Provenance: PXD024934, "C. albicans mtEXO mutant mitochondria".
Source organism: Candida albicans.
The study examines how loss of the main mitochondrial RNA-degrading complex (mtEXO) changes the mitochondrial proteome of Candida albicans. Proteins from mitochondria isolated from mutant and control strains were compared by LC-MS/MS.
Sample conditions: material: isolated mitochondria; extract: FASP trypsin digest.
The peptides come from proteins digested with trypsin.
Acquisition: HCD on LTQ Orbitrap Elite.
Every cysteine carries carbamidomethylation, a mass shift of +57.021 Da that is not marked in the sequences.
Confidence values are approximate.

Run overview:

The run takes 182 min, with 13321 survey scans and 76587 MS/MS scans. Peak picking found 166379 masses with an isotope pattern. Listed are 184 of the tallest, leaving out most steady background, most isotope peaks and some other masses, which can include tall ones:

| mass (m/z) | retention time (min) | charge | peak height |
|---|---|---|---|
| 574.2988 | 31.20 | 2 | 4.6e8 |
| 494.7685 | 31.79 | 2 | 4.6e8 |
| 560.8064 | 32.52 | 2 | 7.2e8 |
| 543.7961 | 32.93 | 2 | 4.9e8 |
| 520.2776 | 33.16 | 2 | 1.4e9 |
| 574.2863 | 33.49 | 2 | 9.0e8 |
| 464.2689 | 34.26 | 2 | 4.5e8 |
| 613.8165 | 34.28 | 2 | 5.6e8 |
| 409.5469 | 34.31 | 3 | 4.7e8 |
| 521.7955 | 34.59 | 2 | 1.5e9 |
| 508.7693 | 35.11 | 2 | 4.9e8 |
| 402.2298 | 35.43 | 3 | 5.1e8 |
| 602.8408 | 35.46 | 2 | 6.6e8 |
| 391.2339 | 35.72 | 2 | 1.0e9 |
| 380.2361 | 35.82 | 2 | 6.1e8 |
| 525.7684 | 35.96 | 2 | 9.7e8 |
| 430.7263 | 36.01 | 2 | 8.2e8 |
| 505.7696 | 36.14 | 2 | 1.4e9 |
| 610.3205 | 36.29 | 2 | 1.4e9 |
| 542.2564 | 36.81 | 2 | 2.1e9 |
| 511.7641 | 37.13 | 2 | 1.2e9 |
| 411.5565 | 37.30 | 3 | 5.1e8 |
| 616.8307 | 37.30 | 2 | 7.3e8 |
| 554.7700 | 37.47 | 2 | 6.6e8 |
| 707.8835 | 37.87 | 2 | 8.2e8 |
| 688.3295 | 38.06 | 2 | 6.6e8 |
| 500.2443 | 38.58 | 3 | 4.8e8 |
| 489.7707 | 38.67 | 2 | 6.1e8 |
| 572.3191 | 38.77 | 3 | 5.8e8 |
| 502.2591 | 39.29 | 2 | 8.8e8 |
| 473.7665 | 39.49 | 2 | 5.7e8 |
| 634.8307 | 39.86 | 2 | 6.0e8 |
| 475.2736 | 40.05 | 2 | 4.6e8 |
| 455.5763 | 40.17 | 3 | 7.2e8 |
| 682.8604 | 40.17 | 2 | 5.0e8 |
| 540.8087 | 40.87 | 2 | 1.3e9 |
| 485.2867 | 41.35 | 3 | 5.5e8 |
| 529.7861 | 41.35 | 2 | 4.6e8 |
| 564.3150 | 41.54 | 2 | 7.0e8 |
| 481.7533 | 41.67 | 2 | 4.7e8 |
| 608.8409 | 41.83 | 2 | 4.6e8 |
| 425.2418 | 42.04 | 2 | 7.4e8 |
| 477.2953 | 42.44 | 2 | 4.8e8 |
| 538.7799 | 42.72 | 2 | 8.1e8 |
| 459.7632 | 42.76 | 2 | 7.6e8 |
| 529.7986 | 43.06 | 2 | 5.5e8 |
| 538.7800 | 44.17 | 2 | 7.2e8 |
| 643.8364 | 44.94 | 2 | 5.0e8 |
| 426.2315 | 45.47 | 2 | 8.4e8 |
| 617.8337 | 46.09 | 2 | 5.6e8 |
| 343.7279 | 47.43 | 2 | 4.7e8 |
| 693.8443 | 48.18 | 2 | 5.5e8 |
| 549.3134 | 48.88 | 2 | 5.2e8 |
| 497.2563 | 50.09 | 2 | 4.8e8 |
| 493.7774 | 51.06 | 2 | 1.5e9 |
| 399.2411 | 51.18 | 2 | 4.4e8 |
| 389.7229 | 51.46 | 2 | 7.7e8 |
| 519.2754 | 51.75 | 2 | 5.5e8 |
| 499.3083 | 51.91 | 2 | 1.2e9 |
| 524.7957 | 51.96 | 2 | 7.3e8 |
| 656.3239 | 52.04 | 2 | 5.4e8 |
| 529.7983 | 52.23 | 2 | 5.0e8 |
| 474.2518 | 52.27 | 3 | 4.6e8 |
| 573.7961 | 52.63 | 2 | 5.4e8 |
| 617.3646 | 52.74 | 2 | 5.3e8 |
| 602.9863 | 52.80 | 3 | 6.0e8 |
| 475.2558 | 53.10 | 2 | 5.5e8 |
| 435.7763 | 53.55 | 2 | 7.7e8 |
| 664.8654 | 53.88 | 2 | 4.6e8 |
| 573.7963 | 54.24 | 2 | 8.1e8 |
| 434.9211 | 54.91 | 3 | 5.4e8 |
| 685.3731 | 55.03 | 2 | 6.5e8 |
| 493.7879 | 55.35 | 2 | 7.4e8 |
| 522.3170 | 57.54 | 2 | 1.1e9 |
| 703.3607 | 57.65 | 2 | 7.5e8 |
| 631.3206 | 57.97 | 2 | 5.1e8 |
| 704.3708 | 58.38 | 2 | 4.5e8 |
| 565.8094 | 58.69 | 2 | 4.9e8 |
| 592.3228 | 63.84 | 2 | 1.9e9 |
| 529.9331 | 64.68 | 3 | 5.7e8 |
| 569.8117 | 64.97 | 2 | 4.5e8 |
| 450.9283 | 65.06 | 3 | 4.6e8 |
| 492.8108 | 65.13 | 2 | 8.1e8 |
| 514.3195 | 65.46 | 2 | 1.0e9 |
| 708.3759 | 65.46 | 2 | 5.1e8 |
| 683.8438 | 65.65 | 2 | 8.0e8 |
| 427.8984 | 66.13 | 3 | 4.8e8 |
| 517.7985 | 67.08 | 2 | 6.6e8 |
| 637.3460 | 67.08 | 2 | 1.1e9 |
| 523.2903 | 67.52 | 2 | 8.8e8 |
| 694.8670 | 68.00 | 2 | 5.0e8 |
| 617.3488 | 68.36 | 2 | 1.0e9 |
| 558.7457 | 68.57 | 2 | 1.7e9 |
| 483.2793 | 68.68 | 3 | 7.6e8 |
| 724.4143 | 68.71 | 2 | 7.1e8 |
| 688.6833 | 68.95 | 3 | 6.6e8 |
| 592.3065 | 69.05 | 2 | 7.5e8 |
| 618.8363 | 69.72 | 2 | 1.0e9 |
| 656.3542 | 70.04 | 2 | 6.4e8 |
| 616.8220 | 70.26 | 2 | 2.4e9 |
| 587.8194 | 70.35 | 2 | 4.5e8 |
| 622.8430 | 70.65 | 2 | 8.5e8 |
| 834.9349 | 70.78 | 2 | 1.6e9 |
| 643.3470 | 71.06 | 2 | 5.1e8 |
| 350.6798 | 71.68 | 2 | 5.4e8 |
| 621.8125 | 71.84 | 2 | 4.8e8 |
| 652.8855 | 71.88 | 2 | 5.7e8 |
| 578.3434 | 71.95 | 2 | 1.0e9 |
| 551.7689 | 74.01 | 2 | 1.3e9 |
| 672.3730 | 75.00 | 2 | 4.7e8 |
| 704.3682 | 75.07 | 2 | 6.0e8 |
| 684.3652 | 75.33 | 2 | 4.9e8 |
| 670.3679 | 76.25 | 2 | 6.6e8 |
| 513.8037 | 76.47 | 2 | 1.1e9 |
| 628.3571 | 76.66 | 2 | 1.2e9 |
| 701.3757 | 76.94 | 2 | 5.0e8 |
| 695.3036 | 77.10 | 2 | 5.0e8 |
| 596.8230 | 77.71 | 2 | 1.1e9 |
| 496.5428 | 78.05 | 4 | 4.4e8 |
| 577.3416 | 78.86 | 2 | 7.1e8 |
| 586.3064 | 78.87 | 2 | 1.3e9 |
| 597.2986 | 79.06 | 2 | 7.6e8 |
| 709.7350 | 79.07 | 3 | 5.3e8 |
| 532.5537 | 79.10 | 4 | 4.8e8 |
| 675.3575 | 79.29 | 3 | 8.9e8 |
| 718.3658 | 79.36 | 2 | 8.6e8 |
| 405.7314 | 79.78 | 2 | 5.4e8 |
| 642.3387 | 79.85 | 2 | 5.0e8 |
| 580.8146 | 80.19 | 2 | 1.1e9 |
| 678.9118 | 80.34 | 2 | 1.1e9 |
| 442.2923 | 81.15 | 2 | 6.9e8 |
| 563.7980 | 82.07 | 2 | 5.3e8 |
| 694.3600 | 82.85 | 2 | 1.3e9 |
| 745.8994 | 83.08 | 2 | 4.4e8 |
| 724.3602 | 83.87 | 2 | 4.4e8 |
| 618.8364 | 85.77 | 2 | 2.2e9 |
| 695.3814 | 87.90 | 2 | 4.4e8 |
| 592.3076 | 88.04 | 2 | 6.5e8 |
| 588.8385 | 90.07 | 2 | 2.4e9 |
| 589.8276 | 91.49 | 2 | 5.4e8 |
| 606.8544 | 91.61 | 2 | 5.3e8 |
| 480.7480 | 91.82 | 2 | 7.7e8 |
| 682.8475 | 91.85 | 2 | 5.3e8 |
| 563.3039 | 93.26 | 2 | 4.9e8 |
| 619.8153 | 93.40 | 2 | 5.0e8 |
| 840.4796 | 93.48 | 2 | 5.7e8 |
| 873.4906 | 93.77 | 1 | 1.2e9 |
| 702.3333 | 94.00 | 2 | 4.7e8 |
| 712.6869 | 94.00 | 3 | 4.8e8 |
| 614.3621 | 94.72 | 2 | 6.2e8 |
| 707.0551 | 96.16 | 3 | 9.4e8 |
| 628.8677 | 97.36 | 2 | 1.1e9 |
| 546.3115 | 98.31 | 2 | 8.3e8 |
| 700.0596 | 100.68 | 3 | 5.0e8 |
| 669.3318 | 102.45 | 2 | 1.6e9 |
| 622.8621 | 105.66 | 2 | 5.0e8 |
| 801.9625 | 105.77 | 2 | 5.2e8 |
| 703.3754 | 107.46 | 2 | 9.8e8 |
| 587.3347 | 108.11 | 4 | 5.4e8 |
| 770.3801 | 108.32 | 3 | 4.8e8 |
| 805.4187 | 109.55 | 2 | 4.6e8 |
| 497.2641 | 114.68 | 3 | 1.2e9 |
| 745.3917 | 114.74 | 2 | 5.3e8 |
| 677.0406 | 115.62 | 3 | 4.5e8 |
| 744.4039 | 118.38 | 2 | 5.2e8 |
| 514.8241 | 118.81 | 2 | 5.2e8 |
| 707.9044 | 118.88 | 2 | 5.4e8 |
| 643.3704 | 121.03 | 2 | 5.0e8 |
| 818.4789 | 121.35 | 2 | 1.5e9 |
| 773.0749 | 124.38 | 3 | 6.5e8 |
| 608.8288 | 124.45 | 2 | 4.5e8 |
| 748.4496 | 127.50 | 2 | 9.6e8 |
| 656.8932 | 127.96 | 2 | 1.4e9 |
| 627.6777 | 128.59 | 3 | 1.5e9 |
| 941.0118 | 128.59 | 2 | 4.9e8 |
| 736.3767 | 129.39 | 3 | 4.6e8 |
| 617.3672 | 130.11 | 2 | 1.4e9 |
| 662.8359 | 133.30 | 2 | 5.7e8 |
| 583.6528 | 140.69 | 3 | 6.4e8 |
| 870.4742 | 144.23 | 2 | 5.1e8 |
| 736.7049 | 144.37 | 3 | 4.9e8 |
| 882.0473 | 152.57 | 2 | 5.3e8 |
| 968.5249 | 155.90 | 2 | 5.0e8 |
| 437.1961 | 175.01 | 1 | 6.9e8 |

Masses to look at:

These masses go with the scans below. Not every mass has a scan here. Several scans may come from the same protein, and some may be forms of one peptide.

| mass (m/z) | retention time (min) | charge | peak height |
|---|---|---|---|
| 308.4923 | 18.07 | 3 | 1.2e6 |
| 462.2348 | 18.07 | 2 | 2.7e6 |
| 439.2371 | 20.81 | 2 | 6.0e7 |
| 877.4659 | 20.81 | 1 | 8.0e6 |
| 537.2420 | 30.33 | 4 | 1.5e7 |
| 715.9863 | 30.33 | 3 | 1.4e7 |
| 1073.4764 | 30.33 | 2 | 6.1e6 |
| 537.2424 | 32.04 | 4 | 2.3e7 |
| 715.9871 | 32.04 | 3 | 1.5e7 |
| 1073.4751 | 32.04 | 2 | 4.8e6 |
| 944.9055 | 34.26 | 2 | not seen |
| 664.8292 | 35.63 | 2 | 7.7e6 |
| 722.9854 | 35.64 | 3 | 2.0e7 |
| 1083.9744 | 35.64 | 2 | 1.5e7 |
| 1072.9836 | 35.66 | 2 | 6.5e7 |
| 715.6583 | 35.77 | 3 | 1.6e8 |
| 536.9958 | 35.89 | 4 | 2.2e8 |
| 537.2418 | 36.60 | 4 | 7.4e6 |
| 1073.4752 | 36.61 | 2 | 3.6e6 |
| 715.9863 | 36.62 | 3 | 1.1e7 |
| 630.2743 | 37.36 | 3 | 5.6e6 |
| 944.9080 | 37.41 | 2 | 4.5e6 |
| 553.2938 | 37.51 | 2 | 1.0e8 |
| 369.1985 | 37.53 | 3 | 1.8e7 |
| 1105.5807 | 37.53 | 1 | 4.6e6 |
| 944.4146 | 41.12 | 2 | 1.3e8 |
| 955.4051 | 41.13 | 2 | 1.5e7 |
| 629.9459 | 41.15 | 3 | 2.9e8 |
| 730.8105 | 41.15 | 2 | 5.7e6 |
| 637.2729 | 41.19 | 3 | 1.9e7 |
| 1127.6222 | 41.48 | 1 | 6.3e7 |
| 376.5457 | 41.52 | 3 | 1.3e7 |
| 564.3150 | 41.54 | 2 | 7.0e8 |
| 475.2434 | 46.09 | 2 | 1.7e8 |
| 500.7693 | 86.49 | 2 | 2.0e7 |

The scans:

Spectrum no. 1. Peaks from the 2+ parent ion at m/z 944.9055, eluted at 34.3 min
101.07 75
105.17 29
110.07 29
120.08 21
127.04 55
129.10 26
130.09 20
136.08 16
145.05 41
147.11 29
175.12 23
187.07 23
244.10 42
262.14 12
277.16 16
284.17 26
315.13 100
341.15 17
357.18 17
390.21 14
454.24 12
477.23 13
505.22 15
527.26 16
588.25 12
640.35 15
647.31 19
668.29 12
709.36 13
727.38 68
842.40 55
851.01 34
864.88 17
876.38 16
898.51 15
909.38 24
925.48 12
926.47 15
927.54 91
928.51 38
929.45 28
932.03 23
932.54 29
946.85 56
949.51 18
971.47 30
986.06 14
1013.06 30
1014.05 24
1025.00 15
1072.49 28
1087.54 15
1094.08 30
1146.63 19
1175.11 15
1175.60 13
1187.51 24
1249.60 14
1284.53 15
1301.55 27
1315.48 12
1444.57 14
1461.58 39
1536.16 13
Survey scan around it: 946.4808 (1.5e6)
Interpretation: ADQLCNDTEN[+0.9840]SLNEHK
Assignment confidence: confident, 99%
Alternative assignments: none close
Annotated peaks: 147.11 = y1, 284.17 = y2, 527.26 = y4, 640.35 = y5, 727.38 = y6, 842.40 = y7, 1072.49 = y9, 1187.51 = y10, 1301.55 = y11, 1461.58 = y12, 909.38 = y15^2+, 187.07 = b2, 315.13 = b3, 588.25 = b5, 129.10 = y1-H2O, 130.09 = y1-NH3, 709.36 = y6-H2O, 1284.53 = y11-NH3, 1444.57 = y12-NH3, 357.18 = int DQL, 101.07 = immonium Q, 110.07 = immonium H

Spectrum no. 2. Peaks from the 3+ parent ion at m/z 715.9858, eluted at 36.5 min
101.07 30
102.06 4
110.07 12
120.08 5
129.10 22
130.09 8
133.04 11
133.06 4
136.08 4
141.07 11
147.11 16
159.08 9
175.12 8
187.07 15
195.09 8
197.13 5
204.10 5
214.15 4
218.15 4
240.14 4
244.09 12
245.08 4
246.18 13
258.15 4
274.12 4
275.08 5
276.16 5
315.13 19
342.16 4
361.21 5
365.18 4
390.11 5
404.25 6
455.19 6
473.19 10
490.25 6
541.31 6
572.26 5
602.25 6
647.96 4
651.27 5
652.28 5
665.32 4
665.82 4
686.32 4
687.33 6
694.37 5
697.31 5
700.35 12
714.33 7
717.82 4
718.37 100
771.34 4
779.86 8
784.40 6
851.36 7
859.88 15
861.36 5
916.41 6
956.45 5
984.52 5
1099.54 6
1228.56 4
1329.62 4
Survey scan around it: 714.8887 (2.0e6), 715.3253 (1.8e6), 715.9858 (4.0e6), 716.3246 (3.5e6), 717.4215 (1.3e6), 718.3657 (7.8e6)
Compared with scan 1, this peptide measures about 257.14 Da heavier. Shared peaks include scan 1's b2, b3 and y1. Shifted by that mass: that scan's y2 to 541.31 (y4 here), y4 to 784.40 (y6 here), y6 to 984.52 (y8 here), y7 to 1099.54 (y9 here).
Interpretation: ADQLCNDTEN[+0.9840]SLNEHKEK
Assignment confidence: confident, 98%
Alternative assignments: none close
Annotated peaks: 147.11 = y1, 276.16 = y2, 404.25 = y3, 541.31 = y4, 784.40 = y6, 984.52 = y8, 1099.54 = y9, 665.32 = y11^2+, 779.86 = y13^2+, 859.88 = y14^2+, 916.41 = y15^2+, 187.07 = b2, 315.13 = b3, 129.10 = y1-H2O, 130.09 = y1-NH3, 258.15 = y2-H2O, 714.33 = y12-NH3^2+, 771.34 = y13-NH3^2+, 851.36 = y14-NH3^2+, 159.08 = a2, 390.11 = int CND, 101.07 = immonium Q, 102.06 = immonium E, 110.07 = immonium H, 133.04 = immonium C(cam), 665.82 = y11^2+ 13C

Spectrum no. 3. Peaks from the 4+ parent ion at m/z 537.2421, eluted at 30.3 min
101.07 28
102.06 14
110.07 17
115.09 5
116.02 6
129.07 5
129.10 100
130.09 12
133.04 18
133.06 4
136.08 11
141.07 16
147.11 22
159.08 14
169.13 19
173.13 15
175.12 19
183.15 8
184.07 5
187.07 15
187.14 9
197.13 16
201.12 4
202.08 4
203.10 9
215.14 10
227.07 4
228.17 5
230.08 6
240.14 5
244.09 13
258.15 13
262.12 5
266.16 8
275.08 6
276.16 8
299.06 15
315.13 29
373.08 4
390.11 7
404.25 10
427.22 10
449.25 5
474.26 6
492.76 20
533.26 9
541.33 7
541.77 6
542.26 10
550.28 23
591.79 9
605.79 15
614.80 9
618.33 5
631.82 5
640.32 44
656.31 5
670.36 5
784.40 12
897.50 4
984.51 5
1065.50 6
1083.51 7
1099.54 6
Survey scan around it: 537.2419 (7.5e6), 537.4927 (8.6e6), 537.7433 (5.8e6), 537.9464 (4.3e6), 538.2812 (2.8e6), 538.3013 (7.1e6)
Same neutral mass as scan 2, at another charge, but 6 min earlier. Recurring here: scan 2's b2, b3, y1, y2, y3, y6, y8 and y9.
Interpretation: ADQLCNDTEN[+0.9840]SLNEHKEK
Assignment confidence: confident, 99%
Alternative assignments: none close
Annotated peaks: 147.11 = y1, 276.16 = y2, 404.25 = y3, 784.40 = y6, 449.25 = y7^2+, 984.51 = y8, 492.76 = y8^2+, 1099.54 = y9, 550.28 = y9^2+, 614.80 = y10^2+, 187.07 = b2, 315.13 = b3, 129.10 = y1-H2O, 130.09 = y1-NH3, 258.15 = y2-H2O, 541.77 = y9-NH3^2+, 605.79 = y10-H2O^2+, 656.31 = y11-H2O^2+, 159.08 = a2, 390.11 = int CND, 101.07 = immonium Q, 102.06 = immonium E, 110.07 = immonium H, 133.04 = immonium C(cam)

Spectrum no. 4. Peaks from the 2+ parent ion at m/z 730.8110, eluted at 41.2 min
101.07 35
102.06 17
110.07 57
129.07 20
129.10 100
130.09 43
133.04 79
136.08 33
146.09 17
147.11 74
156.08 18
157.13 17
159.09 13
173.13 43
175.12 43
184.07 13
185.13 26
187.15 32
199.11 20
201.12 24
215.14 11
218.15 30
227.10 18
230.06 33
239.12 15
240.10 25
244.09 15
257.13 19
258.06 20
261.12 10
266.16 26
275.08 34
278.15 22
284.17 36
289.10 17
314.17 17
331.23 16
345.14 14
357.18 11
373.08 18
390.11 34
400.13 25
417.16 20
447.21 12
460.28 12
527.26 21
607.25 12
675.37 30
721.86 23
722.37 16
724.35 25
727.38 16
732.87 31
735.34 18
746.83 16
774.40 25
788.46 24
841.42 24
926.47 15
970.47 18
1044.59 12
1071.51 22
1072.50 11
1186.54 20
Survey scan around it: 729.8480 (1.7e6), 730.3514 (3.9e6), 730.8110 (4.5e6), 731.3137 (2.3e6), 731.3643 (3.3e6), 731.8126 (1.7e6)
Compared with scan 1, this peptide measures about 428.19 Da lighter. The peaks in common include that scan's y1, y2, y4 and y6.
Interpretation: CNDTENSLNEHK
Assignment confidence: confident, 99%
Alternative assignments: none close
Annotated peaks: 147.11 = y1, 284.17 = y2, 527.26 = y4, 727.38 = y6, 841.42 = y7, 970.47 = y8, 1071.51 = y9, 1186.54 = y10, 275.08 = b2, 390.11 = b3, 129.10 = y1-H2O, 130.09 = y1-NH3, 266.16 = y2-H2O, 258.06 = b2-NH3, 373.08 = b3-NH3, 133.04 = a1, 345.14 = int TEN, 357.18 = int LNE, 102.06 = immonium E, 110.07 = immonium H

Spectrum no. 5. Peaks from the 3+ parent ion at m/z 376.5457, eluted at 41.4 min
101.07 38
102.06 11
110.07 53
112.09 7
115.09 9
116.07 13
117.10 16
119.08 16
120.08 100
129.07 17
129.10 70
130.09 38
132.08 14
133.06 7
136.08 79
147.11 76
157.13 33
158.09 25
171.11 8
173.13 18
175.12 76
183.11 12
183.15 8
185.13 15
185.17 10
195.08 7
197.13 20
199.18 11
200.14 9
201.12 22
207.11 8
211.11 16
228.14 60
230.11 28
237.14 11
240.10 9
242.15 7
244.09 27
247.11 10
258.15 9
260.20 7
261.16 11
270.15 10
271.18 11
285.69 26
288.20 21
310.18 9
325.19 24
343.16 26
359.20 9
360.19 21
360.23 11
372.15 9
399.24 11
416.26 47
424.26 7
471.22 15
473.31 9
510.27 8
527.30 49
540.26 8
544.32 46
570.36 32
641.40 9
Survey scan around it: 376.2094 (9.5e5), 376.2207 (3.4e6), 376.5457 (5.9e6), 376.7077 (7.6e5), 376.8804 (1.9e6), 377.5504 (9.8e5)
Interpretation: VQDQIQQLR
Assignment confidence: confident, 99%
Alternative assignments: none close
Annotated peaks: 175.12 = y1, 288.20 = y2, 416.26 = y3, 544.32 = y4, 228.14 = b2, 343.16 = b3, 471.22 = b4, 158.09 = y1-NH3, 271.18 = y2-NH3, 399.24 = y3-NH3, 527.30 = y4-NH3, 211.11 = b2-NH3, 200.14 = a2, 372.15 = int QDQ, 101.07 = immonium Q, 112.09 = immonium R-NH3

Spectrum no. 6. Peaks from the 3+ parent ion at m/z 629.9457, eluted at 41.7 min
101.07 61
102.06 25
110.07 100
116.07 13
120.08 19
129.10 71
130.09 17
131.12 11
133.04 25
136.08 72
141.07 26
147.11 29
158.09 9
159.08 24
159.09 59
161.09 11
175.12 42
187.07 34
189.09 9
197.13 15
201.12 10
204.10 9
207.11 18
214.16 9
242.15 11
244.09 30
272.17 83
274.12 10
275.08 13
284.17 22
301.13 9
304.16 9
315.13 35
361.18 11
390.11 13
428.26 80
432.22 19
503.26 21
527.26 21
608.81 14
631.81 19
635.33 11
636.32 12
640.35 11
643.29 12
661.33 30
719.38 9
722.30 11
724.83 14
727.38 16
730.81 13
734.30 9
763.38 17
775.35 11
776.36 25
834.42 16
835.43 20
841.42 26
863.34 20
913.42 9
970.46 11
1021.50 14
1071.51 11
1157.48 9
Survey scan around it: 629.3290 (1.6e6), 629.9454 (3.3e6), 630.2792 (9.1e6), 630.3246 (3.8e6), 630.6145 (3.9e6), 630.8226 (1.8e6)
Against scan 1, this peptide measures about 0.98 Da lighter. The peaks in common include scan 1's b2, b3, y1, y2, y4, y5 and y6. Shifted by that mass: scan 1's y7 to 841.42, y9 to 1071.51.
Interpretation: ADQLCNDTENSLNEHK
Assignment confidence: confident, 99%
Alternative assignments: none close
Annotated peaks: 147.11 = y1, 284.17 = y2, 207.11 = y3^2+, 527.26 = y4, 640.35 = y5, 727.38 = y6, 841.42 = y7, 970.46 = y8, 1071.51 = y9, 730.81 = y12^2+, 187.07 = b2, 315.13 = b3, 129.10 = y1-H2O, 130.09 = y1-NH3, 722.30 = y12-NH3^2+, 159.08 = a2, 390.11 = int CND, 101.07 = immonium Q, 102.06 = immonium E, 110.07 = immonium H, 133.04 = immonium C(cam)

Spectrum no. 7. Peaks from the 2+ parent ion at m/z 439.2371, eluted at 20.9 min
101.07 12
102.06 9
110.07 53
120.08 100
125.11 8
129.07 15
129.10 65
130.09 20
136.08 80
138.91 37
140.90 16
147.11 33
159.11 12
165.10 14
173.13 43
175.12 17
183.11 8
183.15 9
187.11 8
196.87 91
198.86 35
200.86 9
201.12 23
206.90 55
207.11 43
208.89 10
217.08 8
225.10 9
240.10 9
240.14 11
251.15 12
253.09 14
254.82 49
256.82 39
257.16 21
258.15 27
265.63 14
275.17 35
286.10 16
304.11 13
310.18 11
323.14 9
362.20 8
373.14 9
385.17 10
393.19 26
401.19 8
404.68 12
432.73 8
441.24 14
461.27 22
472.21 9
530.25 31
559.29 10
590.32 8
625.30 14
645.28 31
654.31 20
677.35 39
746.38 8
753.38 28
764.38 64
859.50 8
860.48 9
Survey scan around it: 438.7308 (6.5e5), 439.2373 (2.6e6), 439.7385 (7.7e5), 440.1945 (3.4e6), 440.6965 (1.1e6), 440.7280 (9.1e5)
Interpretation: LSSESVQK
Assignment confidence: confident, 99%
Alternative assignments: none close
Annotated peaks: 147.11 = y1, 275.17 = y2, 461.27 = y4, 590.32 = y5, 677.35 = y6, 764.38 = y7, 201.12 = b2, 129.10 = y1-H2O, 130.09 = y1-NH3, 257.16 = y2-H2O, 258.15 = y2-NH3, 746.38 = y7-H2O, 183.11 = b2-H2O, 173.13 = a2, 286.10 = int SSE-H2O, 304.11 = int SSE, 101.07 = immonium Q, 102.06 = immonium E

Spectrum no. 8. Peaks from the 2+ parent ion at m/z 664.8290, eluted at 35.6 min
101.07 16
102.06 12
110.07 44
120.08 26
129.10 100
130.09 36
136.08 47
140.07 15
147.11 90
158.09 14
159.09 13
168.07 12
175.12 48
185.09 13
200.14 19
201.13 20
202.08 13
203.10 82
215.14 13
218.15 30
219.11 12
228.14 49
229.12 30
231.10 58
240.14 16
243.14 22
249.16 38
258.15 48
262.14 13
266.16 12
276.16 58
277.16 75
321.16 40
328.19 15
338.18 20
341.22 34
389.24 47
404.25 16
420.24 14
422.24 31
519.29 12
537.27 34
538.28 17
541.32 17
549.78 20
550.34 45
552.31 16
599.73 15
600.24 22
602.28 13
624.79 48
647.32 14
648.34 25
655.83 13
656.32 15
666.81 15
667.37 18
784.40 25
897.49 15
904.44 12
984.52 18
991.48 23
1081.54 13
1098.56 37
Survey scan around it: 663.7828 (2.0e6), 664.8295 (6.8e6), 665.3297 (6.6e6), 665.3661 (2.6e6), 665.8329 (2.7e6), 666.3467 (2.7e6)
Against scan 2, this peptide measures about 817.29 Da lighter. Shared peaks include that scan's y1, y2, y3, y6 and y8.
Interpretation: TENSLNEHKEK
Assignment confidence: confident, 99%
Alternative assignments: none close
Annotated peaks: 147.11 = y1, 276.16 = y2, 404.25 = y3, 784.40 = y6, 984.52 = y8, 1098.56 = y9, 549.78 = y9^2+, 231.10 = b2, 129.10 = y1-H2O, 130.09 = y1-NH3, 258.15 = y2-H2O, 1081.54 = y9-NH3, 203.10 = a2, 655.83 = prec-H2O^2+, 656.32 = prec-NH3^2+, 102.06 = immonium E, 110.07 = immonium H

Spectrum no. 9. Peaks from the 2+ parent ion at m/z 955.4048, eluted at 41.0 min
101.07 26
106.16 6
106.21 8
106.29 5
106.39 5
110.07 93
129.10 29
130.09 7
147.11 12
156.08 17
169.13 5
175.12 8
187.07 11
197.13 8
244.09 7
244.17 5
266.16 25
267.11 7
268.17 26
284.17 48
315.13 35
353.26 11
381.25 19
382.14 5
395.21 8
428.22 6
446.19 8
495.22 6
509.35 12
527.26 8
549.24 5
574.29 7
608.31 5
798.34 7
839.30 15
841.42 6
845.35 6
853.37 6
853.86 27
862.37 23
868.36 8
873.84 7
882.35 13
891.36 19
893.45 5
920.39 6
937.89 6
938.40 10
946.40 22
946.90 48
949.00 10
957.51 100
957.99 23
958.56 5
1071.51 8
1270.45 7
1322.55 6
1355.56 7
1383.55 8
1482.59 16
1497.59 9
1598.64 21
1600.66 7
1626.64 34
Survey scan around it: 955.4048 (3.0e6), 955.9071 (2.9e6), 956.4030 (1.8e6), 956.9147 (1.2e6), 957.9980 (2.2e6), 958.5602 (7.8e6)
Against scan 6, the neutral mass is about 21.98 Da heavier. Shared peaks include scan 6's b2, b3, y1, y2, y4, y7 and y9.
Interpretation: ADQLCNDTENSLNEHK with a sodium ion in place of a proton (+21.982 Da); the site is not settled
Assignment confidence: probable, 90%
Alternative assignments: none close
Annotated peaks: 147.11 = y1, 284.17 = y2, 527.26 = y4, 841.42 = y7, 1071.51 = y9, 1322.55 = y11, 1482.59 = y12, 798.34 = y13^2+, 862.37 = y14^2+, 187.07 = b2, 315.13 = b3, 428.22 = b4, 839.30 = b7, 1270.45 = b11, 1383.55 = b12, 1497.59 = b13, 1626.64 = b14, 882.35 = b15^2+, 129.10 = y1-H2O, 130.09 = y1-NH3, 266.16 = y2-H2O, 395.21 = y3-H2O, 853.37 = y14-H2O^2+, 853.86 = y14-NH3^2+, 873.84 = b15-NH3^2+, 1355.56 = a12, 1598.64 = a14, 946.40 = prec-H2O^2+, 946.90 = prec-NH3^2+, 244.09 = int DQ, 267.11 = int EH, 101.07 = immonium Q, 110.07 = immonium H

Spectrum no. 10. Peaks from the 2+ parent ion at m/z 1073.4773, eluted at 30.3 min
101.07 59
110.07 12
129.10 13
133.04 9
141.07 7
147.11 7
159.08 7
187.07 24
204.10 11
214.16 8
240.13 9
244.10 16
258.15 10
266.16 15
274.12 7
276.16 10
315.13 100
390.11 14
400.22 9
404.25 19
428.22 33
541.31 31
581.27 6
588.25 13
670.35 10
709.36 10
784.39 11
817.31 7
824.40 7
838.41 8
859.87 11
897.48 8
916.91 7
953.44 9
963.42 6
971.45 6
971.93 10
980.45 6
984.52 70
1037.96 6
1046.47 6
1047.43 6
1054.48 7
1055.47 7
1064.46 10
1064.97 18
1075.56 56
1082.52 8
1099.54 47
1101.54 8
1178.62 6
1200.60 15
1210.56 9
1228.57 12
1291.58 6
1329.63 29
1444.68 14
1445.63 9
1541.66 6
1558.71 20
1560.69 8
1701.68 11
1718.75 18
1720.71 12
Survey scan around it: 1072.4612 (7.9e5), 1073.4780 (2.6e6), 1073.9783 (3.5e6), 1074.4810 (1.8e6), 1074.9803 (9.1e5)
The same neutral mass as scan 3, in a different charge state and at about the same time. The peaks in common include that scan's b2, b3, y1, y2, y3, y6, y8 and y9.
Interpretation: ADQLCNDTEN[+0.9840]SLNEHKEK
Assignment confidence: confident, 99%
Alternative assignments: none close
Annotated peaks: 147.11 = y1, 276.16 = y2, 404.25 = y3, 541.31 = y4, 670.35 = y5, 784.39 = y6, 897.48 = y7, 984.52 = y8, 1099.54 = y9, 1228.57 = y10, 1329.63 = y11, 1444.68 = y12, 1558.71 = y13, 1718.75 = y14, 859.87 = y14^2+, 980.45 = y16^2+, 1037.96 = y17^2+, 187.07 = b2, 315.13 = b3, 428.22 = b4, 588.25 = b5, 817.31 = b7, 129.10 = y1-H2O, 258.15 = y2-H2O, 1082.52 = y9-NH3, 1210.56 = y10-H2O, 1541.66 = y13-NH3, 971.45 = y16-H2O^2+, 971.93 = y16-NH3^2+, 159.08 = a2, 400.22 = a4, 1064.46 = prec-H2O^2+, 1064.97 = prec-NH3^2+, 244.10 = int DQ, 266.16 = int HK, 274.12 = int LC, 390.11 = int CND, 101.07 = immonium Q, 110.07 = immonium H, 133.04 = immonium C(cam)

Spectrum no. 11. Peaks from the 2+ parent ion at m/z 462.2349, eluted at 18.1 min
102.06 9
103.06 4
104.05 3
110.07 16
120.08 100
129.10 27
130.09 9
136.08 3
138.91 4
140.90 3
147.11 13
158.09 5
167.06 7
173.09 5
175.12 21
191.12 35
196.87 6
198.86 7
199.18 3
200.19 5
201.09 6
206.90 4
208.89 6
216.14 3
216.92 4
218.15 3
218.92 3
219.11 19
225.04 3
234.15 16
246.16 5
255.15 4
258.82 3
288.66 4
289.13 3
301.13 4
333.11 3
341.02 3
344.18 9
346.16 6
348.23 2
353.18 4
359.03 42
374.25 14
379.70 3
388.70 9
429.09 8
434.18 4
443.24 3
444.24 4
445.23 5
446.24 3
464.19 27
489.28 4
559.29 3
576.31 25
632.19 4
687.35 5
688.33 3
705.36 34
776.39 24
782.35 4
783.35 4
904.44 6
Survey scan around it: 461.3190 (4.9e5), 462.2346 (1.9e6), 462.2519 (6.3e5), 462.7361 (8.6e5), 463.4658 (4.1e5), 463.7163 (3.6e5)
Interpretation: FAESDKAR
Assignment confidence: confident, 99%
Alternative assignments: none close
Annotated peaks: 175.12 = y1, 246.16 = y2, 374.25 = y3, 489.28 = y4, 576.31 = y5, 288.66 = y5^2+, 705.36 = y6, 353.18 = y6^2+, 776.39 = y7, 388.70 = y7^2+, 219.11 = b2, 158.09 = y1-NH3, 559.29 = y5-NH3, 687.35 = y6-H2O, 688.33 = y6-NH3, 344.18 = y6-H2O^2+, 379.70 = y7-H2O^2+, 191.12 = a2, 173.09 = int AE-CO, 201.09 = int AE, 102.06 = immonium E, 120.08 = immonium F

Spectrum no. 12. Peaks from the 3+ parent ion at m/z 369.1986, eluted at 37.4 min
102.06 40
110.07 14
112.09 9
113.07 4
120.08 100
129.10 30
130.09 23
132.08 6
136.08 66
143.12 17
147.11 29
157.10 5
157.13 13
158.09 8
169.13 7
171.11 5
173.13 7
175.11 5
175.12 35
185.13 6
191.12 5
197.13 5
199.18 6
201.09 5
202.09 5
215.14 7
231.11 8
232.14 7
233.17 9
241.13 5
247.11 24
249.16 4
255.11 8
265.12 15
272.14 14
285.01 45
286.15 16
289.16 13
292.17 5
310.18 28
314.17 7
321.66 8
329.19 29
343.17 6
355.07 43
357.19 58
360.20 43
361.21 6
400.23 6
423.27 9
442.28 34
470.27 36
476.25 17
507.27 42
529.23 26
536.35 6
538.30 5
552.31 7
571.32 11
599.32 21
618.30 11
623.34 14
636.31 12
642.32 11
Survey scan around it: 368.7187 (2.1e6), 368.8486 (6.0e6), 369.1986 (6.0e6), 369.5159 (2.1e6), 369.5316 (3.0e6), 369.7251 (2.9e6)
Interpretation: REAIEFANR
Assignment confidence: confident, 99%
Alternative assignments: none close
Annotated peaks: 175.12 = y1, 289.16 = y2, 360.20 = y3, 507.27 = y4, 636.31 = y5, 286.15 = b2, 357.19 = b3, 470.27 = b4, 599.32 = b5, 158.09 = y1-NH3, 272.14 = y2-NH3, 343.17 = y3-NH3, 618.30 = y5-H2O, 329.19 = a3, 442.28 = a4, 571.32 = a5, 314.17 = int EAI, 102.06 = immonium E, 112.09 = immonium R-NH3, 120.08 = immonium F

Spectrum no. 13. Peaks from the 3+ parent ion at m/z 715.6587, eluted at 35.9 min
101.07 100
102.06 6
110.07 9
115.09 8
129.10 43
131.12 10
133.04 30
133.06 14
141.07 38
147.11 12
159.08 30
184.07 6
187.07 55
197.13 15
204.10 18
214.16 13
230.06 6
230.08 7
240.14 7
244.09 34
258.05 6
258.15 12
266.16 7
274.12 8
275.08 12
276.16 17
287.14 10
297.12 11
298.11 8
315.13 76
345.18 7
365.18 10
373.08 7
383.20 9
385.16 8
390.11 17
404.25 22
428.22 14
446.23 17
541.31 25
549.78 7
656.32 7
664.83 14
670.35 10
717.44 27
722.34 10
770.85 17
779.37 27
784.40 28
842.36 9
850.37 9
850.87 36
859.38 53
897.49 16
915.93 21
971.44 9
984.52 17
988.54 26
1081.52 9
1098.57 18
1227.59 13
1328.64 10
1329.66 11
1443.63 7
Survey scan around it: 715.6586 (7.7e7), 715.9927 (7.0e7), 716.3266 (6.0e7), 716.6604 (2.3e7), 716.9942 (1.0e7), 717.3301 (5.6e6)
Against scan 2, the neutral mass is about 0.98 Da lighter. The peaks in common include scan 2's b2, b3, y1, y2, y3, y4, y6 and y8. Shifted by that mass, divided by the ion's charge: that scan's y9 to 1098.57, y11^2+ to 664.83, y13^2+ to 779.37, y14^2+ to 859.38, y15^2+ to 915.93.
Interpretation: ADQLCNDTENSLNEHKEK
Assignment confidence: confident, 99%
Alternative assignments: none close
Annotated peaks: 147.11 = y1, 276.16 = y2, 404.25 = y3, 541.31 = y4, 670.35 = y5, 784.40 = y6, 897.49 = y7, 984.52 = y8, 1098.57 = y9, 549.78 = y9^2+, 1227.59 = y10, 1328.64 = y11, 664.83 = y11^2+, 722.34 = y12^2+, 779.37 = y13^2+, 859.38 = y14^2+, 915.93 = y15^2+, 187.07 = b2, 315.13 = b3, 428.22 = b4, 129.10 = y1-H2O, 258.15 = y2-H2O, 1081.52 = y9-NH3, 656.32 = y11-NH3^2+, 770.85 = y13-NH3^2+, 850.37 = y14-H2O^2+, 850.87 = y14-NH3^2+, 971.44 = y16-NH3^2+, 297.12 = b3-H2O, 298.11 = b3-NH3, 159.08 = a2, 287.14 = a3, 230.08 = int ND, 244.09 = int DQ, 266.16 = int HK, 274.12 = int LC, 275.08 = int CN, 390.11 = int CND, 101.07 = immonium Q, 102.06 = immonium E, 110.07 = immonium H, 133.04 = immonium C(cam)

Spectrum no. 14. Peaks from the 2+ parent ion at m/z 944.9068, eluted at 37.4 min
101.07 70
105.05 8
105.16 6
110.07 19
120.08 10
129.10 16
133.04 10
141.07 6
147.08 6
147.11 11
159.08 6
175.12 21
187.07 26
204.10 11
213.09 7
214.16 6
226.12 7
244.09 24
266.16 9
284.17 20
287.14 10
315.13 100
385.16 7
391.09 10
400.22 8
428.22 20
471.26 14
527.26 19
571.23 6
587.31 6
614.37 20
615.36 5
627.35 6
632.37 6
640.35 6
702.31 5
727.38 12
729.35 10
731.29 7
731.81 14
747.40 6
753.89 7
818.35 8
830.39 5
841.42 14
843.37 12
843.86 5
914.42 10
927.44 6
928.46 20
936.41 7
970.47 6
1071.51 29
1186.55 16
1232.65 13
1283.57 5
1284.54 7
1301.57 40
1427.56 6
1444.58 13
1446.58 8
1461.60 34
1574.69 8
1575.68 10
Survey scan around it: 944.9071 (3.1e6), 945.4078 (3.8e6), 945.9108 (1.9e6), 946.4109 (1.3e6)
The same precursor as scan 1, but 3 min later. A modification may sit on another residue here, which would move the fragments between the two sites. Recurring here: that scan's b3, y1, y2, y4, y5, y6, y11 and y12.
Interpretation: ADQLCN[+0.9840]DTENSLNEHK
Assignment confidence: confident, 98%
Alternative assignments: none close
Annotated peaks: 147.11 = y1, 284.17 = y2, 527.26 = y4, 640.35 = y5, 727.38 = y6, 841.42 = y7, 970.47 = y8, 1071.51 = y9, 1186.55 = y10, 1301.57 = y11, 1461.60 = y12, 1574.69 = y13, 187.07 = b2, 315.13 = b3, 428.22 = b4, 129.10 = y1-H2O, 266.16 = y2-H2O, 1283.57 = y11-H2O, 1284.54 = y11-NH3, 1444.58 = y12-NH3, 843.37 = y14-NH3^2+, 571.23 = b5-NH3, 159.08 = a2, 287.14 = a3, 400.22 = a4, 244.09 = int DQ, 391.09 = int CN[+0.9840]D, 101.07 = immonium Q, 110.07 = immonium H, 133.04 = immonium C(cam), 1575.68 = y13 13C

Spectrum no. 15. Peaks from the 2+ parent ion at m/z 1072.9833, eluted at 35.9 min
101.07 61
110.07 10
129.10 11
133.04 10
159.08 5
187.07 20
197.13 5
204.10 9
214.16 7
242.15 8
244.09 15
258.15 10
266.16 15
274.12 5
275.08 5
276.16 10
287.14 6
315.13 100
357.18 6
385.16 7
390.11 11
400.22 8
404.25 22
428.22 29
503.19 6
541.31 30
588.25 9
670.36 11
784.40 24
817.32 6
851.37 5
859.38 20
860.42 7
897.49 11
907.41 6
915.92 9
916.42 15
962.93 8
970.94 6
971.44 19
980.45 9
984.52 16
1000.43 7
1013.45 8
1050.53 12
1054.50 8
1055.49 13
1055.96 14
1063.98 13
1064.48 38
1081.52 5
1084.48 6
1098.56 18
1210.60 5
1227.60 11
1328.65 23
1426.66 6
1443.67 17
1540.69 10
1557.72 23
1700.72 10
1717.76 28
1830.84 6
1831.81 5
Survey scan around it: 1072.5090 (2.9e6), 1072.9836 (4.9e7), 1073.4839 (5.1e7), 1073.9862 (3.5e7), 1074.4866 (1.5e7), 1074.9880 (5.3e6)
The same neutral mass as scan 13, in a different charge state and at about the same time. Shared peaks include scan 13's y6, y7, y8, y9, y10, y11, y14^2+ and y15^2+.
Interpretation: ADQLCNDTENSLNEHKEK
Assignment confidence: confident, 99%
Alternative assignments: none close
Annotated peaks: 276.16 = y2, 404.25 = y3, 541.31 = y4, 670.36 = y5, 784.40 = y6, 897.49 = y7, 984.52 = y8, 1098.56 = y9, 1227.60 = y10, 1328.65 = y11, 1443.67 = y12, 1557.72 = y13, 1717.76 = y14, 859.38 = y14^2+, 1830.84 = y15, 915.92 = y15^2+, 187.07 = b2, 315.13 = b3, 428.22 = b4, 588.25 = b5, 817.32 = b7, 129.10 = y1-H2O, 258.15 = y2-H2O, 1081.52 = y9-NH3, 1426.66 = y12-NH3, 1540.69 = y13-NH3, 1700.72 = y14-NH3, 907.41 = y15-NH3^2+, 970.94 = y16-H2O^2+, 971.44 = y16-NH3^2+, 159.08 = a2, 287.14 = a3, 400.22 = a4, 1063.98 = prec-H2O^2+, 1064.48 = prec-NH3^2+, 214.16 = int QL-CO, 242.15 = int QL, 244.09 = int DQ, 266.16 = int HK, 274.12 = int LC, 275.08 = int CN, 357.18 = int DQL, 390.11 = int CND, 503.19 = int LCND, 101.07 = immonium Q, 110.07 = immonium H, 133.04 = immonium C(cam), 916.42 = y15^2+ 13C

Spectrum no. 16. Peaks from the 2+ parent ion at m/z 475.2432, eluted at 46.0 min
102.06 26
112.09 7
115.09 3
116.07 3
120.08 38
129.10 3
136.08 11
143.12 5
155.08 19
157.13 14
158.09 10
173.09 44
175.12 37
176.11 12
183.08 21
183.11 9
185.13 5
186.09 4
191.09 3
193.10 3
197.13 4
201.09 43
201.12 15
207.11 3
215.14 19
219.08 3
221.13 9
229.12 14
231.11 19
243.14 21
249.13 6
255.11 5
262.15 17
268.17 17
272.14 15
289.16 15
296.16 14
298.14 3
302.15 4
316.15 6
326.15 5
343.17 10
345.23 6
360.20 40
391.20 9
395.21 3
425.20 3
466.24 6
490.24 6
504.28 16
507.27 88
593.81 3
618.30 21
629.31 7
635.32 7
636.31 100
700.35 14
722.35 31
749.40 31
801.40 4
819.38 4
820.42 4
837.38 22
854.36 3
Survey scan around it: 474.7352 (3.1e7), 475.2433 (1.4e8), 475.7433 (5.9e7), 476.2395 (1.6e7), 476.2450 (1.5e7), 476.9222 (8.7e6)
Compared with scan 12, the neutral mass is about 156.10 Da lighter. Recurring here: scan 12's y1, y2, y3, y4 and y5. Moved by the same mass: that scan's b3 to 201.09 (b2 here).
Interpretation: EAIEFANR
Assignment confidence: confident, 99%
Alternative assignments: none close
Annotated peaks: 175.12 = y1, 289.16 = y2, 360.20 = y3, 507.27 = y4, 636.31 = y5, 749.40 = y6, 201.09 = b2, 158.09 = y1-NH3, 272.14 = y2-NH3, 343.17 = y3-NH3, 490.24 = y4-NH3, 618.30 = y5-H2O, 183.08 = b2-H2O, 296.16 = b3-H2O, 425.20 = b4-H2O, 102.06 = a1, 173.09 = a2, 466.24 = prec-H2O^2+, 157.13 = int AI-CO, 185.13 = int AI, 186.09 = int AN, 215.14 = int IE-CO, 243.14 = int IE, 112.09 = immonium R-NH3, 120.08 = immonium F
Probably co-isolated: LDSMLESR (2+, m/z 475.74): 229.12 = b2, 262.15 = y2, 316.15 = b3, 391.20 = y3, 504.28 = y4, 635.32 = y5, 722.35 = y6, 837.38 = y7

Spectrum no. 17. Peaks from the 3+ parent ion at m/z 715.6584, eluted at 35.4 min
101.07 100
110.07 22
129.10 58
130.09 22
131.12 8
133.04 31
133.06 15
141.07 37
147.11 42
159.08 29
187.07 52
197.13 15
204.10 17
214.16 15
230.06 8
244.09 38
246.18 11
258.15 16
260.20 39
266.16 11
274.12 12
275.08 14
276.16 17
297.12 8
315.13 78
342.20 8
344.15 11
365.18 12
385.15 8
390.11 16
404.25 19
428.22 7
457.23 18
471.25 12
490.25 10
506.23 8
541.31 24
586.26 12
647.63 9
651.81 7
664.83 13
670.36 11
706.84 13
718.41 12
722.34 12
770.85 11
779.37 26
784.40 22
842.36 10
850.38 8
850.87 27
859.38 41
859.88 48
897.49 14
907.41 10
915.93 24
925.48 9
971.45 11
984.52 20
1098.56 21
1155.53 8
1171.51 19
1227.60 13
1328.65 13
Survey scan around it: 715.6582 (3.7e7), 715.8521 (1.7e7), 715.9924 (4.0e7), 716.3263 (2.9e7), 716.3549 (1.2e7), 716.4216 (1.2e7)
The same precursor as scan 13. Shared peaks include that scan's y9, y10, y11, y11^2+, y12^2+, y13^2+, y14^2+ and y15^2+.
Interpretation: ADQLCNDTENSLNEHKEK
Assignment confidence: confident, 99%
Alternative assignments: none close
Annotated peaks: 147.11 = y1, 276.16 = y2, 404.25 = y3, 541.31 = y4, 670.36 = y5, 784.40 = y6, 897.49 = y7, 984.52 = y8, 1098.56 = y9, 1227.60 = y10, 1328.65 = y11, 664.83 = y11^2+, 722.34 = y12^2+, 779.37 = y13^2+, 859.38 = y14^2+, 915.93 = y15^2+, 187.07 = b2, 315.13 = b3, 428.22 = b4, 129.10 = y1-H2O, 130.09 = y1-NH3, 258.15 = y2-H2O, 770.85 = y13-NH3^2+, 850.38 = y14-H2O^2+, 850.87 = y14-NH3^2+, 907.41 = y15-NH3^2+, 971.45 = y16-NH3^2+, 297.12 = b3-H2O, 159.08 = a2, 244.09 = int DQ, 266.16 = int HK, 274.12 = int LC, 275.08 = int CN, 390.11 = int CND, 101.07 = immonium Q, 110.07 = immonium H, 133.04 = immonium C(cam), 859.88 = y14^2+ 13C
Probably co-isolated: KFDDHEVQGDIK (2+, m/z 715.85): 260.20 = y2, 506.23 = b4, 925.48 = y8, 1155.53 = y10, 1171.51 = b10

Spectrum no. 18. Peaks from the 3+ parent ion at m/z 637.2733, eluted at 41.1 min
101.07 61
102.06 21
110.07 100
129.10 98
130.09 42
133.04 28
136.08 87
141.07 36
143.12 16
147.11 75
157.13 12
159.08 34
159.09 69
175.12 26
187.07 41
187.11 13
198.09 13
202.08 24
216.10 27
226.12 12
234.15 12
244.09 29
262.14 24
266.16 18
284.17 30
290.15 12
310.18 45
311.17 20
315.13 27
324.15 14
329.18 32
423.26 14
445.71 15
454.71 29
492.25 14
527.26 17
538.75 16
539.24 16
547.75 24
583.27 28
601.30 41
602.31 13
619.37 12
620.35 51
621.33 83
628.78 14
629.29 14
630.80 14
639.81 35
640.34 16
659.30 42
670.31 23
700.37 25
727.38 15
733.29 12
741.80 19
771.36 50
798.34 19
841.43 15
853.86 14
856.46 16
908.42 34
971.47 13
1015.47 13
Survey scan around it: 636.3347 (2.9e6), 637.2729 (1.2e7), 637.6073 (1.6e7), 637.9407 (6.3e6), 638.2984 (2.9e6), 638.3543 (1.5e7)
The same neutral mass as scan 9, in a different charge state and at about the same time. Recurring here: that scan's b2, b3, y1, y2, y4, y7 and y13^2+.
Interpretation: ADQLCNDTENSLNEHK with a sodium ion in place of a proton (+21.982 Da); the site is not settled
Assignment confidence: probable, 90%
Alternative assignments: none close
Annotated peaks: 147.11 = y1, 284.17 = y2, 527.26 = y4, 640.34 = y5, 727.38 = y6, 841.43 = y7, 741.80 = y12^2+, 798.34 = y13^2+, 187.07 = b2, 315.13 = b3, 129.10 = y1-H2O, 130.09 = y1-NH3, 266.16 = y2-H2O, 733.29 = y12-NH3^2+, 853.86 = y14-NH3^2+, 159.08 = a2, 101.07 = immonium Q, 102.06 = immonium E, 110.07 = immonium H, 133.04 = immonium C(cam)

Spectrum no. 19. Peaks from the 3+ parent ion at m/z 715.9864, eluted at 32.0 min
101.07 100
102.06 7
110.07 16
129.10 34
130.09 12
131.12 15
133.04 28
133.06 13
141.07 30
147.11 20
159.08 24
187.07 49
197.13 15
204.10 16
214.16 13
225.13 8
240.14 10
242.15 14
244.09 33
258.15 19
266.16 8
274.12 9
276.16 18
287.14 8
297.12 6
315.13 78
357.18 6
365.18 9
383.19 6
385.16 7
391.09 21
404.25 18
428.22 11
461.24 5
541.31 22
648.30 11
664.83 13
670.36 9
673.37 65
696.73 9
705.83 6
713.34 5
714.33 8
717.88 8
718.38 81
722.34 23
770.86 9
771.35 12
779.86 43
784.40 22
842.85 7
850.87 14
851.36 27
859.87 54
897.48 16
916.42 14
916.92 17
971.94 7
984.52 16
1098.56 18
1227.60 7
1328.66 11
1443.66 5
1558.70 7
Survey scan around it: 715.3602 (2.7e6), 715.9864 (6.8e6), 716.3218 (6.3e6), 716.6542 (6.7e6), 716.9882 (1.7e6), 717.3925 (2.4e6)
The same precursor as scan 2, but 5 min earlier. A modification may sit on another residue here, which would move the fragments between the two sites. The peaks in common include that scan's y2, y3, y4, y6, y8, y13^2+, y14^2+ and y15^2+.
Interpretation: ADQLCN[+0.9840]DTENSLNEHKEK
Assignment confidence: confident, 99%
Alternative assignments: none close
Annotated peaks: 147.11 = y1, 276.16 = y2, 404.25 = y3, 541.31 = y4, 670.36 = y5, 784.40 = y6, 897.48 = y7, 984.52 = y8, 1098.56 = y9, 1227.60 = y10, 1328.66 = y11, 664.83 = y11^2+, 722.34 = y12^2+, 1558.70 = y13, 779.86 = y13^2+, 859.87 = y14^2+, 916.42 = y15^2+, 187.07 = b2, 315.13 = b3, 428.22 = b4, 129.10 = y1-H2O, 130.09 = y1-NH3, 258.15 = y2-H2O, 713.34 = y12-H2O^2+, 770.86 = y13-H2O^2+, 771.35 = y13-NH3^2+, 850.87 = y14-H2O^2+, 851.36 = y14-NH3^2+, 971.94 = y16-NH3^2+, 297.12 = b3-H2O, 159.08 = a2, 287.14 = a3, 214.16 = int QL-CO, 242.15 = int QL, 244.09 = int DQ, 266.16 = int HK, 274.12 = int LC, 357.18 = int DQL, 391.09 = int CN[+0.9840]D, 101.07 = immonium Q, 102.06 = immonium E, 110.07 = immonium H, 133.04 = immonium C(cam), 916.92 = y15^2+ 13C

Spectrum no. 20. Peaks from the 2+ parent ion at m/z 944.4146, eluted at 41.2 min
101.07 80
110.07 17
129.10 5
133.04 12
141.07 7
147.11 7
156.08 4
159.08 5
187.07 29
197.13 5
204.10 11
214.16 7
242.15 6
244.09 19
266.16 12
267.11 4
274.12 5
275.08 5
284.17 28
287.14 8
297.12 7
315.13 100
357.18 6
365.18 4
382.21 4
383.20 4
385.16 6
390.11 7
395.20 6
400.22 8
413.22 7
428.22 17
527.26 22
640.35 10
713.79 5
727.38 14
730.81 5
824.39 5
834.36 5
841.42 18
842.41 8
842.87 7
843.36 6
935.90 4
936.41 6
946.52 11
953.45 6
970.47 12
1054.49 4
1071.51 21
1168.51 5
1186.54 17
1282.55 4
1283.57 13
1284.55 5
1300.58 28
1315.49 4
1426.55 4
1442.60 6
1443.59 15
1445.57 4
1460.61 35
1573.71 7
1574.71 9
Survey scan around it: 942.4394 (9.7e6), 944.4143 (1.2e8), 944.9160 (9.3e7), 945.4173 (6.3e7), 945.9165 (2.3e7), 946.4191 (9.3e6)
Same neutral mass as scan 6, at another charge and at about the same time. Recurring here: scan 6's y2, y4, y5, y6, y7, y8, y9 and y12^2+.
Interpretation: ADQLCNDTENSLNEHK
Assignment confidence: confident, 99%
Alternative assignments: none close
Annotated peaks: 147.11 = y1, 284.17 = y2, 413.22 = y3, 527.26 = y4, 640.35 = y5, 727.38 = y6, 841.42 = y7, 970.47 = y8, 1071.51 = y9, 1186.54 = y10, 1300.58 = y11, 1460.61 = y12, 730.81 = y12^2+, 1573.71 = y13, 187.07 = b2, 315.13 = b3, 428.22 = b4, 129.10 = y1-H2O, 266.16 = y2-H2O, 395.20 = y3-H2O, 824.39 = y7-NH3, 953.45 = y8-NH3, 1054.49 = y9-NH3, 1283.57 = y11-NH3, 1442.60 = y12-H2O, 1443.59 = y12-NH3, 842.87 = y14-NH3^2+, 297.12 = b3-H2O, 159.08 = a2, 287.14 = a3, 400.22 = a4, 935.90 = prec-NH3^2+, 214.16 = int QL-CO, 242.15 = int QL, 244.09 = int DQ, 267.11 = int EH, 274.12 = int LC, 275.08 = int CN, 357.18 = int DQL, 390.11 = int CND, 101.07 = immonium Q, 110.07 = immonium H, 133.04 = immonium C(cam), 936.41 = prec-NH3^2+ 13C, 1574.71 = y13 13C

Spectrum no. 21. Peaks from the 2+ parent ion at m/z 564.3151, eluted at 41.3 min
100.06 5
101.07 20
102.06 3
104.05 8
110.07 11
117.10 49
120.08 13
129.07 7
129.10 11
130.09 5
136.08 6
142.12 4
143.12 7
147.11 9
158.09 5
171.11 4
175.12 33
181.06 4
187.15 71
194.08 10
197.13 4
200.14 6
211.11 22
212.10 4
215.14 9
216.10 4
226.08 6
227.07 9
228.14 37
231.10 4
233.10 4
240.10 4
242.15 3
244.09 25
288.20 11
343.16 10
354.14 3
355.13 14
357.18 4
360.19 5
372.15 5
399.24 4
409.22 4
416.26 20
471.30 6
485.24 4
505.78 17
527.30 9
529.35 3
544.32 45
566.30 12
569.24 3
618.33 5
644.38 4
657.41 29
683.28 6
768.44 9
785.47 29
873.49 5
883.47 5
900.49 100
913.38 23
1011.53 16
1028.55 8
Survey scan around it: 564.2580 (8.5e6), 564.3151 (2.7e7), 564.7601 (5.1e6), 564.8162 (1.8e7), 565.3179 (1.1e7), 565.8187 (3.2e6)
The same neutral mass as scan 5, at another charge and at about the same time. Recurring here: that scan's b2, b3, y1, y2, y3 and y4.
Interpretation: VQDQIQQLR
Assignment confidence: confident, 99%
Alternative assignments: none close
Annotated peaks: 175.12 = y1, 288.20 = y2, 416.26 = y3, 544.32 = y4, 657.41 = y5, 785.47 = y6, 900.49 = y7, 1028.55 = y8, 228.14 = b2, 343.16 = b3, 158.09 = y1-NH3, 399.24 = y3-NH3, 527.30 = y4-NH3, 768.44 = y6-NH3, 883.47 = y7-NH3, 1011.53 = y8-NH3, 505.78 = y8-H2O^2+, 211.11 = b2-NH3, 566.30 = b5-H2O, 200.14 = a2, 216.10 = int QD-CO, 242.15 = int QI, 244.09 = int QD, 357.18 = int DQI, 372.15 = int QDQ, 485.24 = int QDQI, 101.07 = immonium Q

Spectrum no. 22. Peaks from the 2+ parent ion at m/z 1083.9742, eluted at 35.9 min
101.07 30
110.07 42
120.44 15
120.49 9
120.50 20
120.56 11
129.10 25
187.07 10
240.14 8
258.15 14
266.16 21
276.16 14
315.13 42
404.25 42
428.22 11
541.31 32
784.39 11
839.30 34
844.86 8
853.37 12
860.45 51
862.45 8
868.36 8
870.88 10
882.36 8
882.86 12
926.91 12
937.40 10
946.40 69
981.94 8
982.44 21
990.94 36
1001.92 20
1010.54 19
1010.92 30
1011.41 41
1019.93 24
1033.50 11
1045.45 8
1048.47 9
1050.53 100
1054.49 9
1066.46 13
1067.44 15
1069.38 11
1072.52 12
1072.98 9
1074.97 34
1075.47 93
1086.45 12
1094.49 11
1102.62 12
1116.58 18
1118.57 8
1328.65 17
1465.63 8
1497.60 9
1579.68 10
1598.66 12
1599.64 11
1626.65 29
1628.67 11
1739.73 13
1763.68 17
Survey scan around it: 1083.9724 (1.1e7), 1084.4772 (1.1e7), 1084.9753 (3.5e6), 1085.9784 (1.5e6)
Compared with scan 13, the neutral mass is about 21.98 Da heavier. Shared peaks include scan 13's b2, b3, b4, y2, y3, y4, y6 and y11. Moved by the same mass, divided by the ion's charge: that scan's y15^2+ to 926.91.
Interpretation: ADQLCNDTENSLNEHKEK with a sodium ion in place of a proton (+21.982 Da); the site is not settled
Assignment confidence: probable, 90%
Alternative assignments: none close
Annotated peaks: 276.16 = y2, 404.25 = y3, 541.31 = y4, 784.39 = y6, 1328.65 = y11, 1465.63 = y12, 1579.68 = y13, 1739.73 = y14, 926.91 = y15^2+, 990.94 = y16^2+, 1048.47 = y17^2+, 187.07 = b2, 315.13 = b3, 428.22 = b4, 839.30 = b7, 1069.38 = b9, 1497.60 = b13, 1626.65 = b14, 1763.68 = b15, 882.36 = b15^2+, 946.40 = b16^2+, 1010.92 = b17^2+, 129.10 = y1-H2O, 258.15 = y2-H2O, 981.94 = y16-H2O^2+, 982.44 = y16-NH3^2+, 937.40 = b16-H2O^2+, 1001.92 = b17-H2O^2+, 1074.97 = prec-H2O^2+, 1075.47 = prec-NH3^2+, 266.16 = int HK, 101.07 = immonium Q, 110.07 = immonium H

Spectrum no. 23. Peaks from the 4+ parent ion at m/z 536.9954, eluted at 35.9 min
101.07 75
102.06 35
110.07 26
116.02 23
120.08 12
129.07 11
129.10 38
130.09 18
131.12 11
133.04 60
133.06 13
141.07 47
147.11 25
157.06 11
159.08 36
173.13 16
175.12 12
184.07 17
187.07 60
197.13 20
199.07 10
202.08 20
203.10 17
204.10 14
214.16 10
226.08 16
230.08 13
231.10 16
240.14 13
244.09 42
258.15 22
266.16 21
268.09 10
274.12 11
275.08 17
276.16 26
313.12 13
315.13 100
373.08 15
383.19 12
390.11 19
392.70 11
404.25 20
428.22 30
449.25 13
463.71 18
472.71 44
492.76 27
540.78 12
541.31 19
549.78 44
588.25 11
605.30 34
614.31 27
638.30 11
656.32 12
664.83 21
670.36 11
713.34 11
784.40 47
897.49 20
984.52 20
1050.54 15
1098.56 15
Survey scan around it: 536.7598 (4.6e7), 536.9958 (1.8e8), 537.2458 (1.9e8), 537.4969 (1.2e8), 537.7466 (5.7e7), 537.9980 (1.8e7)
The same neutral mass as scan 15, in a different charge state and at about the same time. Recurring here: that scan's y2, y3, y4, y5, y6, y7, y8 and y9.
Interpretation: ADQLCNDTENSLNEHKEK
Assignment confidence: confident, 99%
Alternative assignments: none close
Annotated peaks: 147.11 = y1, 276.16 = y2, 404.25 = y3, 541.31 = y4, 670.36 = y5, 784.40 = y6, 392.70 = y6^2+, 897.49 = y7, 449.25 = y7^2+, 984.52 = y8, 492.76 = y8^2+, 1098.56 = y9, 549.78 = y9^2+, 614.31 = y10^2+, 664.83 = y11^2+, 187.07 = b2, 315.13 = b3, 428.22 = b4, 588.25 = b5, 129.10 = y1-H2O, 130.09 = y1-NH3, 258.15 = y2-H2O, 540.78 = y9-H2O^2+, 605.30 = y10-H2O^2+, 656.32 = y11-NH3^2+, 713.34 = y12-H2O^2+, 159.08 = a2, 184.07 = int NS-H2O, 202.08 = int NS, 203.10 = int TE-CO, 230.08 = int ND, 231.10 = int TE, 244.09 = int DQ, 266.16 = int HK, 274.12 = int LC, 275.08 = int CN, 390.11 = int CND, 101.07 = immonium Q, 102.06 = immonium E, 110.07 = immonium H, 133.04 = immonium C(cam)

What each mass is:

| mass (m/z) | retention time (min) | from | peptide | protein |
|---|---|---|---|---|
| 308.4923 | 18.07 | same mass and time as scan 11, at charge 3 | FAESDKAR | SSC1 |
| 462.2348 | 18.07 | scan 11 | FAESDKAR | SSC1 |
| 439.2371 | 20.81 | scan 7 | LSSESVQK | SSC1 |
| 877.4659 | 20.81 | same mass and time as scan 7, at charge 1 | LSSESVQK | SSC1 |
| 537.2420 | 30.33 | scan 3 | ADQLCNDTEN[+0.9840]SLNEHKEK | SSC1 |
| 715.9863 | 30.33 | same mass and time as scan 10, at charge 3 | ADQLCNDTEN[+0.9840]SLNEHKEK | SSC1 |
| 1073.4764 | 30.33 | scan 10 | ADQLCNDTEN[+0.9840]SLNEHKEK | SSC1 |
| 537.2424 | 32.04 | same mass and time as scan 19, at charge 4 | ADQLCN[+0.9840]DTENSLNEHKEK | SSC1 |
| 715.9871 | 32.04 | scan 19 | ADQLCN[+0.9840]DTENSLNEHKEK | SSC1 |
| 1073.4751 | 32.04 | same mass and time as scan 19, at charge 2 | ADQLCN[+0.9840]DTENSLNEHKEK | SSC1 |
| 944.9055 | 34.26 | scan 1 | ADQLCNDTEN[+0.9840]SLNEHK | SSC1 |
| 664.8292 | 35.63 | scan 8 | TENSLNEHKEK | SSC1 |
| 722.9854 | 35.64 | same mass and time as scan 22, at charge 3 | ADQLCNDTENSLNEHKEK + a sodium ion in place of a proton (+21.982 Da) (site open) | SSC1 |
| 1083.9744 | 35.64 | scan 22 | ADQLCNDTENSLNEHKEK plus a sodium ion in place of a proton (+21.982 Da), site not determined | SSC1 |
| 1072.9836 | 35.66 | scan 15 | ADQLCNDTENSLNEHKEK | SSC1 |
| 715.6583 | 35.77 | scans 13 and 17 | ADQLCNDTENSLNEHKEK | SSC1 |
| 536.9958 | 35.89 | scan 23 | ADQLCNDTENSLNEHKEK | SSC1 |
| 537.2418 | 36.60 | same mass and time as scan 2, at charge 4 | ADQLCNDTEN[+0.9840]SLNEHKEK | SSC1 |
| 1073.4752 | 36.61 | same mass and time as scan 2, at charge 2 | ADQLCNDTEN[+0.9840]SLNEHKEK | SSC1 |
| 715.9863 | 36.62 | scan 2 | ADQLCNDTEN[+0.9840]SLNEHKEK | SSC1 |
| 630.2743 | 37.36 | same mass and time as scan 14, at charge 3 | ADQLCN[+0.9840]DTENSLNEHK | SSC1 |
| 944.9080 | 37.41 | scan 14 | ADQLCN[+0.9840]DTENSLNEHK | SSC1 |
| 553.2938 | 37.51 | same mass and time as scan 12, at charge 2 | REAIEFANR | SSC1 |
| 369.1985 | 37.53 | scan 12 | REAIEFANR | SSC1 |
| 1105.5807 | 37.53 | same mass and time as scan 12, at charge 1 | REAIEFANR | SSC1 |
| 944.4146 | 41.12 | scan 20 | ADQLCNDTENSLNEHK | SSC1 |
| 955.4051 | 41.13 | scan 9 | ADQLCNDTENSLNEHK with a sodium ion in place of a proton (+21.982 Da) (unlocalised) | SSC1 |
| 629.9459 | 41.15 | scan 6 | ADQLCNDTENSLNEHK | SSC1 |
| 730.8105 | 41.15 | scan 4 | CNDTENSLNEHK | SSC1 |
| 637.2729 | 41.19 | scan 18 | ADQLCNDTENSLNEHK, carrying a sodium ion in place of a proton (+21.982 Da) at an undetermined site | SSC1 |
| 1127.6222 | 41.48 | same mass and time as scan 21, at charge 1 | VQDQIQQLR | SSC1 |
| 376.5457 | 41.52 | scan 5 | VQDQIQQLR | SSC1 |
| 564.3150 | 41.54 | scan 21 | VQDQIQQLR | SSC1 |
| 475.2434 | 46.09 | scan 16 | EAIEFANR | SSC1 |
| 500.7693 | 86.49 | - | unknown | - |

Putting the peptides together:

- Scans 1, 2, 3, 4, 5, 6, 7, 8, 9, 10, 11, 12, 13, 14, 15, 16, 17, 18, 19, 20, 21, 22 and 23: 9 peptides of Heat shock protein SSC1, mitochondrial (SSC1, P83784). These scans cover residues 546-597 of its 648 residues.